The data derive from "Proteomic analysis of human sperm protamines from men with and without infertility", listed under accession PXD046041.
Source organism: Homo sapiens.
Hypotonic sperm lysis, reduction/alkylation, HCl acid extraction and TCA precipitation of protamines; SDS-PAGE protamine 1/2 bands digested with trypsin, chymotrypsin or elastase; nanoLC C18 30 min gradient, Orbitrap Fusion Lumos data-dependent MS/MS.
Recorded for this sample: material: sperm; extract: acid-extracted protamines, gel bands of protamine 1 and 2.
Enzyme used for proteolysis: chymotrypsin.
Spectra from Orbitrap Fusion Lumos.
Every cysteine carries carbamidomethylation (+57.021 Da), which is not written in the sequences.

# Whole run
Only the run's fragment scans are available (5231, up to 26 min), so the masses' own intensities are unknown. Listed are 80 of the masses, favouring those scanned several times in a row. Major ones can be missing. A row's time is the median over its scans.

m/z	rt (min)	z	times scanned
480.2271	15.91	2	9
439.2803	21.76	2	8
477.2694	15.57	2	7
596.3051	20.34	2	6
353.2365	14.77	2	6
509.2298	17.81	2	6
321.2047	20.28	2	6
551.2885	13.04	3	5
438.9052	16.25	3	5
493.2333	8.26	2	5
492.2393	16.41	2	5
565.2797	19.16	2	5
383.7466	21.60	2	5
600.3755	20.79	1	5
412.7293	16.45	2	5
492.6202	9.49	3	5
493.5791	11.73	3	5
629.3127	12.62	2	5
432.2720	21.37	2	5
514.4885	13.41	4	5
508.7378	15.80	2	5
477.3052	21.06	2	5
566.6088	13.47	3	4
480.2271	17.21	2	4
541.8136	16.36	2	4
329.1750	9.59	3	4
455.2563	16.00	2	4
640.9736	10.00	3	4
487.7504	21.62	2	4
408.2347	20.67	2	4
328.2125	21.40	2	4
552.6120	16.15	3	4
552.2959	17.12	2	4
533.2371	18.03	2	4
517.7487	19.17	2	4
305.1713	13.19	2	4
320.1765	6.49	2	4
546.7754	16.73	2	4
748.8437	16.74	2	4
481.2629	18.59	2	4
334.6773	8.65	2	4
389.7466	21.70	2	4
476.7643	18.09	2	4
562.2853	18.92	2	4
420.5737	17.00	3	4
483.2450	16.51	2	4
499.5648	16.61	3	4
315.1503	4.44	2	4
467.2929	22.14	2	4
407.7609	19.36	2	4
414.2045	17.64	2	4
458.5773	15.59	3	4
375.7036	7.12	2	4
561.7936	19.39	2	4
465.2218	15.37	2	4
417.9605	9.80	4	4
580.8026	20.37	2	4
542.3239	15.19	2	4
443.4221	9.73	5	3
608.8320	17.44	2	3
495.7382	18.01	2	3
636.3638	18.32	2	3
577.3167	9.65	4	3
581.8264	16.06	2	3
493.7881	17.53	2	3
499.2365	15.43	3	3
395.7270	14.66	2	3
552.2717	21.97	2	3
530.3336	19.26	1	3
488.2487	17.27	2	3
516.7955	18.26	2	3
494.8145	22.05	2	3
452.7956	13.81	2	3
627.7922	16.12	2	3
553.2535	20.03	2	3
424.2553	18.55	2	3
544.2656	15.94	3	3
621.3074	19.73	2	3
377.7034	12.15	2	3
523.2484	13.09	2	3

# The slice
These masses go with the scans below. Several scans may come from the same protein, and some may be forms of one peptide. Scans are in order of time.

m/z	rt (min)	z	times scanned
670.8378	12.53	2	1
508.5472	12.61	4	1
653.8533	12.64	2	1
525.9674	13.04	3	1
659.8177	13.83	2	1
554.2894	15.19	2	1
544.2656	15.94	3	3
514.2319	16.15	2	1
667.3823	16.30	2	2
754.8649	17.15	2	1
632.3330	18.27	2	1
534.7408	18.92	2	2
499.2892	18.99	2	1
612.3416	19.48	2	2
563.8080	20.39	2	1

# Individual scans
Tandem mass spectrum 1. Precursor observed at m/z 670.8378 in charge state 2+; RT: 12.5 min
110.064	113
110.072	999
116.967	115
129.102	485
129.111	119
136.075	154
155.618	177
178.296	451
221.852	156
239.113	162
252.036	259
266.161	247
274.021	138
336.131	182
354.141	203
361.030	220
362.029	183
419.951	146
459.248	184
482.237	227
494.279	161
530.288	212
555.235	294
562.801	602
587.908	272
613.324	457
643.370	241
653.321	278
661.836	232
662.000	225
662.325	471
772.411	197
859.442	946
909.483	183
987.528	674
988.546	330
Peak labels:
ion	m/z
y3+	459.248
y4+	530.288
y5+	643.370
y6+	772.411
y7+	859.442
y8+	987.528
y8++	494.279
y9++	562.801
y10++	613.324
b3+	354.141
b4+	482.237
b3-H2O+	336.131
precursor-H2O++	661.836
precursor-NH3++	662.325
int(TH)	239.113
int(HK)	266.161
immonium H	110.072
Assignment: DTHKSEIAHRF (99%)

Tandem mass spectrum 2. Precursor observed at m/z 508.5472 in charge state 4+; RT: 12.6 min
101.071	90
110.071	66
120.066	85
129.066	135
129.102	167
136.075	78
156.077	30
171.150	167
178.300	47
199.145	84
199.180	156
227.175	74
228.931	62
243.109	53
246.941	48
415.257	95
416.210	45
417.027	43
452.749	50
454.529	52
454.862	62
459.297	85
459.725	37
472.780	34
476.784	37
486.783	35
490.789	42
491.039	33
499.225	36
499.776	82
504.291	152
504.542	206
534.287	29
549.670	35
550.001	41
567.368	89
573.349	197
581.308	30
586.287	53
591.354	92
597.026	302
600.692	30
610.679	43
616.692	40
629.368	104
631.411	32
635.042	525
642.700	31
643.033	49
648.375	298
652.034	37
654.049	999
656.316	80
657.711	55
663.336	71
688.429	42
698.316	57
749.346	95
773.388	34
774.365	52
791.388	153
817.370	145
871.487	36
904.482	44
Peak labels:
ion	m/z
y9++	567.368
y10++	631.411
y11+++	459.297
y13+++	549.670
y14+++	573.349
y15+++	597.026
y16+++	635.042
y17+++	654.049
y17++++	490.789
b2+	129.066
b3+	243.109
b7+	656.316
a2+	101.071
precursor-NH3++++	504.291
int(II-CO)	199.180
int(II)	227.175
immonium H	110.071
y17++++ isotope	491.039
precursor-NH3++++ isotope	504.542
y13+++ isotope	550.001
Assignment: AGNAARDNKKTRIIPRHL (90%)

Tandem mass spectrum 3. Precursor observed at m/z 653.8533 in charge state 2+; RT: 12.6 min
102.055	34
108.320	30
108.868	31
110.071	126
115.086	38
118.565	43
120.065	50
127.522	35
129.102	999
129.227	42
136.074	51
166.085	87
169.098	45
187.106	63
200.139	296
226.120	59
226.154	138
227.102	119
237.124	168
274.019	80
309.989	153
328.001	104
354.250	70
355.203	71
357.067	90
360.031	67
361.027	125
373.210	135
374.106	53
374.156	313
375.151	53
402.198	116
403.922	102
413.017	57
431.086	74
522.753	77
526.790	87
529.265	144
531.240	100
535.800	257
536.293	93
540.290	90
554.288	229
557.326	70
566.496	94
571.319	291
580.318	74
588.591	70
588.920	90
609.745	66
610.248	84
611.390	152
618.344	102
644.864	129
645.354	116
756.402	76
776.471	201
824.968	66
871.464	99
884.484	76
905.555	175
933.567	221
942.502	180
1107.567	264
Peak labels:
ion	m/z
y1+	166.085
y2+	237.124
y7+	776.471
y10+	1107.567
y10++	554.288
y11++	618.344
b2+	200.139
b4+	402.198
b5+	531.240
b8+	884.484
b10++	535.800
b11++	571.319
b10-H2O++	526.790
int(PKK)	354.250
int(PKKSVA)	611.390
immonium E	102.055
Assignment: AKSDEPKKSVAF (99%)

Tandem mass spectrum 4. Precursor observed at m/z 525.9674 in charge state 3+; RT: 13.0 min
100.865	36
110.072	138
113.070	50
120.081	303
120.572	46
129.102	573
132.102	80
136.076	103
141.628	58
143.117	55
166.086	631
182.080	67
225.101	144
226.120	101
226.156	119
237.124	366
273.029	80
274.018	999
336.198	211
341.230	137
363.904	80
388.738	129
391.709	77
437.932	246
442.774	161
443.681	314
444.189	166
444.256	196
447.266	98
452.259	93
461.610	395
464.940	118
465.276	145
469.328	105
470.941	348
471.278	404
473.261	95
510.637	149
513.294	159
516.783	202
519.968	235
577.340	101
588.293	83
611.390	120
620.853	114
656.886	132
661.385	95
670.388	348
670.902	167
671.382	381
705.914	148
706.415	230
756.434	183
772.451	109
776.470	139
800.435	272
Relative to scan 3, the neutral mass is about 269.19 Da heavier. Recurring here: that scan's y1+, y2+ and y7+. Shifted by that mass, divided by the ion's charge: scan 3's b2+ to 469.328 (b4+ here), b4+ to 671.382 (b6+ here), b5+ to 800.435 (b7+ here), b10++ to 670.388 (b12++ here), b11++ to 705.914 (b13++ here).
Peak labels:
ion	m/z
y1+	166.086
y2+	237.124
y3+	336.198
y7+	776.470
y7++	388.738
b3+	341.230
b4+	469.328
b6+	671.382
b7+	800.435
b9++	513.294
b10++	577.340
b11++	620.853
b12++	670.388
b13++	705.914
y8-H2O++	444.256
b4-H2O++	226.156
b7-H2O++	391.709
b12-H2O++	661.385
precursor-H2O+++	519.968
int(PKKSVA)	611.390
immonium F	120.081
b13++ isotope	706.415
Assignment: RLAKSDEPKKSVAF (99%)

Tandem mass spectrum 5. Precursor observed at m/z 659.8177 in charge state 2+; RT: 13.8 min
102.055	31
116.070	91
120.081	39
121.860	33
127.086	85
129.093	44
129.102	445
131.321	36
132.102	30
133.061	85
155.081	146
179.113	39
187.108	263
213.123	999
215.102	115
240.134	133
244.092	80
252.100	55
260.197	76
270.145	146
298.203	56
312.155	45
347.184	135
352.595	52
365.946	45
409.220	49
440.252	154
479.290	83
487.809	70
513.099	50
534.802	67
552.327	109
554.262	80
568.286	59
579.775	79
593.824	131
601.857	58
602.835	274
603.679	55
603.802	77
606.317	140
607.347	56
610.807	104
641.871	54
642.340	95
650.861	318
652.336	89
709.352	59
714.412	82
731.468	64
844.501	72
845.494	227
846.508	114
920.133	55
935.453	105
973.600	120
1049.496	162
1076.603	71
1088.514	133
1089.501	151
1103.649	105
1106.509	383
Peak labels:
ion	m/z
y1+	116.070
y2+	213.123
y3+	270.145
b4+	440.252
b6+	652.336
b7+	709.352
b9+	935.453
b10+	1049.496
b11+	1106.509
b11-H2O+	1088.514
b11-NH3+	1089.501
int(PVD)	312.155
immonium E	102.055
Assignment: KPVDPDGPENGPP (99%)

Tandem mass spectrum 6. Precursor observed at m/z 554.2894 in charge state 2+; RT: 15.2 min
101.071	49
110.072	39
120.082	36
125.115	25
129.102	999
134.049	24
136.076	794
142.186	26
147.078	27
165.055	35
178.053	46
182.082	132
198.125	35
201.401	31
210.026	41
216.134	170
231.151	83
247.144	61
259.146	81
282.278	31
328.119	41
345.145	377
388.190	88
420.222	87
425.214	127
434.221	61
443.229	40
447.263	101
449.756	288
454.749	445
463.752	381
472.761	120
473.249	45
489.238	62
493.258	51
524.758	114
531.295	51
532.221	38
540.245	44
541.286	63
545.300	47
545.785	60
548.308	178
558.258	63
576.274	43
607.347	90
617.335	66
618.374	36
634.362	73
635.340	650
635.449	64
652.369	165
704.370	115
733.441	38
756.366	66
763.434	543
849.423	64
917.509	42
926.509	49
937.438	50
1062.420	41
Peak labels:
ion	m/z
y1+	182.082
y2+	345.145
y3+	473.249
y7+	937.438
b3+	447.263
b4+	548.308
b5+	635.340
b6+	763.434
b7+	926.509
b7++	463.752
b5-H2O+	617.335
b7-H2O++	454.749
a5+	607.347
precursor-NH3++	545.785
int(SK-H2O)	198.125
int(SK)	216.134
immonium F	120.082
immonium Y	136.076
Assignment: K[+42.0470]FETSKYY (40%)

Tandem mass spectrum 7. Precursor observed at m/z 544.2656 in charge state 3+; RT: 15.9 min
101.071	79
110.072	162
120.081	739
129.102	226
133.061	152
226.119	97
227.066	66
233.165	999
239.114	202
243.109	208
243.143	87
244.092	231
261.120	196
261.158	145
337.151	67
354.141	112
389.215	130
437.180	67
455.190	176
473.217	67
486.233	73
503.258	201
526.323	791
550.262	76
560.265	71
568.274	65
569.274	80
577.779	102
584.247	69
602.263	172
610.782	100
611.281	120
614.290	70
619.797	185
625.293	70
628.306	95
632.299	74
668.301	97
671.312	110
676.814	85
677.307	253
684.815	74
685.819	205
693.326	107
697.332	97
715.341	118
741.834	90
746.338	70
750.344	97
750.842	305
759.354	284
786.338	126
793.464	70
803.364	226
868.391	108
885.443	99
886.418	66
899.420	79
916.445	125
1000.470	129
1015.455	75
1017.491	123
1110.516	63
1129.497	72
Peak labels:
ion	m/z
y1+	133.061
y2+	261.120
y3+	389.215
y4+	503.258
y5+	632.299
y6+	746.338
y7+	803.364
y8+	916.445
y9+	1017.491
y10++	577.779
y11++	628.306
y12++	685.819
y13++	759.354
b2+	261.158
b5+	614.290
b6+	715.341
b8+	885.443
y2-H2O+	243.109
y2-NH3+	244.092
y4-NH3+	486.233
y7-NH3+	786.338
y8-NH3+	899.420
y9-NH3+	1000.470
y10-NH3++	569.274
y11-NH3++	619.797
y12-H2O++	676.814
y12-NH3++	677.307
y13-H2O++	750.344
y13-NH3++	750.842
b6-H2O+	697.332
b10-H2O+	1110.516
a2+	233.165
int(TH)	239.114
int(DTH)	354.141
int(DTHT)	455.190
immonium Q	101.071
immonium H	110.072
immonium F	120.081
Assignment: LFDTHTLGNENKQN (99%)

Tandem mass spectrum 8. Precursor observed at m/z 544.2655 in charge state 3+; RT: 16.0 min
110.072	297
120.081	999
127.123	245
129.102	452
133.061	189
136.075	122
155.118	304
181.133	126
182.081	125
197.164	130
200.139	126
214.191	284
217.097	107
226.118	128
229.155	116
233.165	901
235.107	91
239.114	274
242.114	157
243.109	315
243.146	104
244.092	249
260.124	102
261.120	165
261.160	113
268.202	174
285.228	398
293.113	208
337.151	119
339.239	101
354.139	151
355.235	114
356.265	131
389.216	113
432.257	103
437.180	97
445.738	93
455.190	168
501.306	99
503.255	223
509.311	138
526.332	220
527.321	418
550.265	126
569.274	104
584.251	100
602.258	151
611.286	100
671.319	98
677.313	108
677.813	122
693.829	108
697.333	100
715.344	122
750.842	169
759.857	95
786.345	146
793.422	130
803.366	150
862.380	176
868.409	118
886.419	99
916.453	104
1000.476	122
Same precursor as scan 7 and at about the same time. Recurring here: scan 7's b2+, b6+, y1+, y2+, y3+, y4+, y7+ and y8+.
Peak labels:
ion	m/z
y1+	133.061
y2+	261.120
y3+	389.216
y4+	503.255
y7+	803.366
y8+	916.453
b2+	261.160
b6+	715.344
y2-H2O+	243.109
y2-NH3+	244.092
y7-NH3+	786.345
y9-NH3+	1000.476
y10-NH3++	569.274
y13-NH3++	750.842
b6-H2O+	697.333
a2+	233.165
int(DTH)	354.139
int(DTHT)	455.190
immonium H	110.072
immonium F	120.081
Assignment: LFDTHTLGNENKQN (99%)

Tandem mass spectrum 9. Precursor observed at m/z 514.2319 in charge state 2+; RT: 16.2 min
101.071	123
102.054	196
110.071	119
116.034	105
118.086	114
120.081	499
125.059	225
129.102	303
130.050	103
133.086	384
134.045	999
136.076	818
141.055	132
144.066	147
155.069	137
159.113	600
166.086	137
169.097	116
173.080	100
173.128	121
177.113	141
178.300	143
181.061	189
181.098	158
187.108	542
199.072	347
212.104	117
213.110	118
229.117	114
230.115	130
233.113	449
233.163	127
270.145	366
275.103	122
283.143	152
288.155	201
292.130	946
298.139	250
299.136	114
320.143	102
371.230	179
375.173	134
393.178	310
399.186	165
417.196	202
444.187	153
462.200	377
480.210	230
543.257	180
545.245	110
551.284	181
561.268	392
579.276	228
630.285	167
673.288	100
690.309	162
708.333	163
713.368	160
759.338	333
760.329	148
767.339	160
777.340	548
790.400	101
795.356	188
Peak labels:
ion	m/z
y1+	134.045
y2+	233.113
y3+	320.143
b2+	292.130
b3+	393.178
b4+	480.210
b5+	579.276
b6+	708.333
b7+	795.356
y1-H2O+	116.034
b2-NH3+	275.103
b3-H2O+	375.173
b4-H2O+	462.200
b5-H2O+	561.268
b6-H2O+	690.309
b7-H2O+	777.340
a5+	551.284
int(SV-CO)	159.113
int(SV-H2O)	169.097
int(SV)	187.108
int(QT-H2O)	212.104
int(VE)	229.117
int(QT)	230.115
int(TSV-H2O)	270.145
int(TSV)	288.155
int(TSVE)	417.196
immonium Q	101.071
immonium E	102.054
immonium Y	136.076
Assignment: YQTSVESVD (99%)

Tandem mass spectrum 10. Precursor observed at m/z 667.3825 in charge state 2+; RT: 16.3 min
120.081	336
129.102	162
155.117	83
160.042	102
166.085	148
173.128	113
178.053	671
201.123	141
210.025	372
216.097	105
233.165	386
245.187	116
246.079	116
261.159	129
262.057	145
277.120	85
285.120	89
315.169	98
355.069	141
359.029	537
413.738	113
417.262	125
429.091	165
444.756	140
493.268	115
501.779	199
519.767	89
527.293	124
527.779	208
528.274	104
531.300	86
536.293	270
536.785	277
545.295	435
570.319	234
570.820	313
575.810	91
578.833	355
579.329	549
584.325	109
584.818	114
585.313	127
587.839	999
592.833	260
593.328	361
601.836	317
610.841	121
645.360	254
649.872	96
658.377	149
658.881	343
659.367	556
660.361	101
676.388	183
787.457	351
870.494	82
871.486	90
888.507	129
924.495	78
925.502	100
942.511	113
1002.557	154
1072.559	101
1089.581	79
Peak labels:
ion	m/z
y2+	245.187
b2+	261.159
b3+	417.262
b5+	659.367
b6+	787.457
b7+	888.507
b7++	444.756
b8+	1002.557
b8++	501.779
b9+	1089.581
b9++	545.295
b10++	601.836
b7-H2O+	870.494
b7-NH3+	871.486
b8-NH3++	493.268
b9-NH3+	1072.559
b9-H2O++	536.293
b9-NH3++	536.785
b10-H2O++	592.833
b10-NH3++	593.328
a2+	233.165
precursor-H2O++	658.377
int(SI-CO)	173.128
int(SI)	201.123
int(TN)	216.097
int(NSI)	315.169
immonium F	120.081
Assignment: FIRQNKTNSIL (99%)

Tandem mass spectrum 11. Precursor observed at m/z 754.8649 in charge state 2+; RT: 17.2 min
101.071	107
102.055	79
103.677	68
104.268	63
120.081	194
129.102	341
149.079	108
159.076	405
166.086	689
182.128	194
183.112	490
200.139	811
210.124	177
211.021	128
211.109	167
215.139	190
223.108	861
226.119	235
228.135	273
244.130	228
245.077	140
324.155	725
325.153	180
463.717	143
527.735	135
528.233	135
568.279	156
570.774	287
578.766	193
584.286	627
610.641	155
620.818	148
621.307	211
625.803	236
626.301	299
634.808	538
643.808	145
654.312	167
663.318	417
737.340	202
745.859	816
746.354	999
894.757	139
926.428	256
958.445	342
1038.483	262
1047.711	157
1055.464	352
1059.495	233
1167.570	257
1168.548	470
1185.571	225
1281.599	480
Peak labels:
ion	m/z
y1+	166.086
y2+	223.108
y3+	324.155
y9+	1038.483
y11+	1281.599
b2+	228.135
b10+	1185.571
b11++	643.808
b2-H2O+	210.124
b2-NH3+	211.109
b3-H2O+	325.153
b5-NH3+	568.279
b8-NH3+	926.428
b8-NH3++	463.717
b9-NH3+	1055.464
b9-H2O++	527.735
b9-NH3++	528.233
b10-H2O+	1167.570
b10-NH3+	1168.548
b10-H2O++	584.286
b11-H2O++	634.808
b12-H2O++	663.318
a1+	101.071
a2+	200.139
precursor-H2O++	745.859
precursor-NH3++	746.354
int(TG)	159.076
int(LT)	215.139
int(DK)	244.130
int(DE)	245.077
immonium E	102.055
immonium F	120.081
Assignment: QVDKNKDDELTGF (90%)

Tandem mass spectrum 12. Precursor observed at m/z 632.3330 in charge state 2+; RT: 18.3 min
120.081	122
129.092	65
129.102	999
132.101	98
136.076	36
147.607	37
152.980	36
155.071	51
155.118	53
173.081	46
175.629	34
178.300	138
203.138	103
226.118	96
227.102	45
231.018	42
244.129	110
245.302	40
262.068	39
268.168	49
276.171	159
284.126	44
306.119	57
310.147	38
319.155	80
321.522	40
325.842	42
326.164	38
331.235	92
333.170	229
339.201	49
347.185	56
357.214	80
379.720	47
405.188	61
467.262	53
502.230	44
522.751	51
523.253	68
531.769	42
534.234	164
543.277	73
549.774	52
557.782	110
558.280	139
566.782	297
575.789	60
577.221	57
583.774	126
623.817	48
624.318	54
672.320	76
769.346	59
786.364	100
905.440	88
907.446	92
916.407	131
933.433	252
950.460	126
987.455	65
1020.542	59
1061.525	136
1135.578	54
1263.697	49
Peak labels:
ion	m/z
y1+	132.101
y2+	203.138
y3+	331.235
y8+	907.446
y9+	1020.542
y10+	1135.578
b2+	244.129
b3+	357.214
b5+	543.277
b6+	672.320
b7+	786.364
b8+	933.433
b9+	1061.525
b10++	566.782
b2-H2O+	226.118
b2-NH3+	227.102
b3-H2O+	339.201
b7-NH3+	769.346
b8-NH3+	916.407
b9-NH3++	522.751
b10-H2O++	557.782
b10-NH3++	558.280
a8+	905.440
precursor-NH3++	623.817
int(FK)	276.171
immonium F	120.081
precursor-NH3++ isotope	624.318
Assignment: KDLGEENFKAL (99%)

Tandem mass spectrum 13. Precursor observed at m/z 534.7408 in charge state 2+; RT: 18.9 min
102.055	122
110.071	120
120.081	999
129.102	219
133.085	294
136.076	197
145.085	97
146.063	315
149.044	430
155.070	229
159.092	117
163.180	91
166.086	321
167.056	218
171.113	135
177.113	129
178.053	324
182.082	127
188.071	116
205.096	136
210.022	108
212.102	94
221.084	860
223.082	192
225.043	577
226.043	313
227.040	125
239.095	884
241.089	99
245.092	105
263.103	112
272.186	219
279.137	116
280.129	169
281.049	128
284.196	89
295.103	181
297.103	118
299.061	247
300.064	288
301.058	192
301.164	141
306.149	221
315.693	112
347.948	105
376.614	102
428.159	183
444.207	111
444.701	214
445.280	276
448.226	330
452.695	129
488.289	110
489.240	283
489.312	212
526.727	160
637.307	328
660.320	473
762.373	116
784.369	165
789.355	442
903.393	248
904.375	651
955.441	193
Peak labels:
ion	m/z
y1+	166.086
y2+	280.129
b3+	301.164
b4+	448.226
b6+	660.320
b7+	789.355
b8+	903.393
y2-NH3+	263.103
immonium E	102.055
immonium F	120.081
Assignment: GSRFPDENF (99%)

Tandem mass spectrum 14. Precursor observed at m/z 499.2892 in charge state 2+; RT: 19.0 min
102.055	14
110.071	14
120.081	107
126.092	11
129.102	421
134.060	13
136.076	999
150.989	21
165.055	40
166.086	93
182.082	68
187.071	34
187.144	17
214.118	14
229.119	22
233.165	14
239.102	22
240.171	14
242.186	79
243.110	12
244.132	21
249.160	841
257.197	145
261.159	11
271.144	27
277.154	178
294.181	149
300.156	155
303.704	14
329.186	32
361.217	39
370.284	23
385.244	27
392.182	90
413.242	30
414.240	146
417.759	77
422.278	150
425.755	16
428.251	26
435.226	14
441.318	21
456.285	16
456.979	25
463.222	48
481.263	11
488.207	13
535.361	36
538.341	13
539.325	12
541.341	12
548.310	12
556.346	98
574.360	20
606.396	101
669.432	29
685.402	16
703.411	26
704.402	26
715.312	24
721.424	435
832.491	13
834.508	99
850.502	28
Peak labels:
ion	m/z
y1+	166.086
y2+	294.181
y3+	422.278
y4+	535.361
y5+	606.396
y5++	303.704
y6+	721.424
y6++	361.217
y7+	834.508
y7++	417.759
b2+	277.154
b3+	392.182
b4+	463.222
b6+	704.402
b7+	832.491
y6-H2O+	703.411
a2+	249.160
a4+	435.226
int(DA)	187.071
int(LD)	229.119
int(IK)	242.186
int(KK)	257.197
int(LDA)	300.156
int(IKK)	370.284
int(LDAI)	413.242
int(DAIK)	428.251
int(AIKK)	441.318
immonium F	120.081
immonium Y	136.076
Assignment: YLDAIKKF (99%)

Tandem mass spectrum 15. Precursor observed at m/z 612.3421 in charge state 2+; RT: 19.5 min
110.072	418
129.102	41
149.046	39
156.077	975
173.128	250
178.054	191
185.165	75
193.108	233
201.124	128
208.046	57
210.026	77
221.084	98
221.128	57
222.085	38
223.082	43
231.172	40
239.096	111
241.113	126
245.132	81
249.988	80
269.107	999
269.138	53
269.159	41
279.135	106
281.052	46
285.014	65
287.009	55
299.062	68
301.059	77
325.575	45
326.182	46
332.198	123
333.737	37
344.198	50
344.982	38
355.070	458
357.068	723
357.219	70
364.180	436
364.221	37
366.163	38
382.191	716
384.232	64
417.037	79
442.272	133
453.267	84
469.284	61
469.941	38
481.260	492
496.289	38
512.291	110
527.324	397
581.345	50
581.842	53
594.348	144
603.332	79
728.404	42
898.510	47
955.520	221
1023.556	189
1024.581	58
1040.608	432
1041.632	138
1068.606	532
Peak labels:
ion	m/z
y1+	156.077
y2+	269.159
y3+	326.182
y5+	496.289
y9+	1023.556
y9++	512.291
b2+	201.124
b6+	728.404
b8+	898.510
b9+	955.520
b10+	1068.606
a2+	173.128
a10+	1040.608
precursor-H2O++	603.332
immonium H	110.072
Assignment: SLEELRVAGIH (95%)

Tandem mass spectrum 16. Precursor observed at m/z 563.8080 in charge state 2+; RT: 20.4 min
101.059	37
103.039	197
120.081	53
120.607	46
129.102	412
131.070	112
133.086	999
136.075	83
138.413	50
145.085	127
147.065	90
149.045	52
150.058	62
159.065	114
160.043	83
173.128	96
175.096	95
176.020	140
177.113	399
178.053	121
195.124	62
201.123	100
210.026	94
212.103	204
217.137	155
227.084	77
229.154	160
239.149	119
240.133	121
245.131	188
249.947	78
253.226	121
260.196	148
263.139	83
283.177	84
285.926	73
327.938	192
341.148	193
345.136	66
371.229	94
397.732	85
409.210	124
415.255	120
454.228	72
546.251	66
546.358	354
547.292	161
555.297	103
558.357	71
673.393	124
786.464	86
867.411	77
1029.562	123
Peak labels:
ion	m/z
y2+	260.196
y5+	558.357
y6+	673.393
y7+	786.464
y9+	1029.562
b2+	212.103
b3+	341.148
b4+	454.228
b8+	867.411
y3-NH3+	371.229
precursor-NH3++	555.297
Assignment: PNEIDGLQKL (99%)

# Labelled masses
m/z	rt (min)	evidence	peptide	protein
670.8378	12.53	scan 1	DTHKSEIAHRF	ALB of Bos taurus, a contaminant
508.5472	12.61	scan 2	AGNAARDNKKTRIIPRHL	H2AX (or a close relative)
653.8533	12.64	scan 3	AKSDEPKKSVAF	H1-0
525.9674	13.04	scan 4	RLAKSDEPKKSVAF	H1-0
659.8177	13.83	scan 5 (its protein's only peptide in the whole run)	KPVDPDGPENGPP	DSC1, a contaminant (rests on one peptide)
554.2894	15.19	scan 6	K[+42.0470]FETSKYY (only a guess)	EEF1A1 (or a close relative), if the peptide is right
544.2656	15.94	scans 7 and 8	LFDTHTLGNENKQN	FTMT
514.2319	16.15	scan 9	YQTSVESVD	SERPINB3
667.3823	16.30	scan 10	FIRQNKTNSIL	SERPINB3 (or a close relative)
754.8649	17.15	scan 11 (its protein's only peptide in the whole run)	QVDKNKDDELTGF	CSTA (rests on one peptide)
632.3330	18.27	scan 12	KDLGEENFKAL	ALB
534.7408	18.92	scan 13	GSRFPDENF	PPIF
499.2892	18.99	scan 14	YLDAIKKF	SERPINB3 (or a close relative)
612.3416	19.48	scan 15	SLEELRVAGIH	RPL13
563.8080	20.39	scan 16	PNEIDGLQKL	SERPINB3 (or a close relative)

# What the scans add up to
- Scans 3 and 4: 2 peptides of Histone H1.0 (H1-0, P07305). These scans cover residues 94-107 of its 194 residues.
- Scans 9, 10, 14 and 16: 4 peptides of Serpin B3 (SERPINB3, P29508). These scans cover residues 119-135, 248-257 and 372-382 of its 390 residues. 3 of the peptides could also come from a close relative.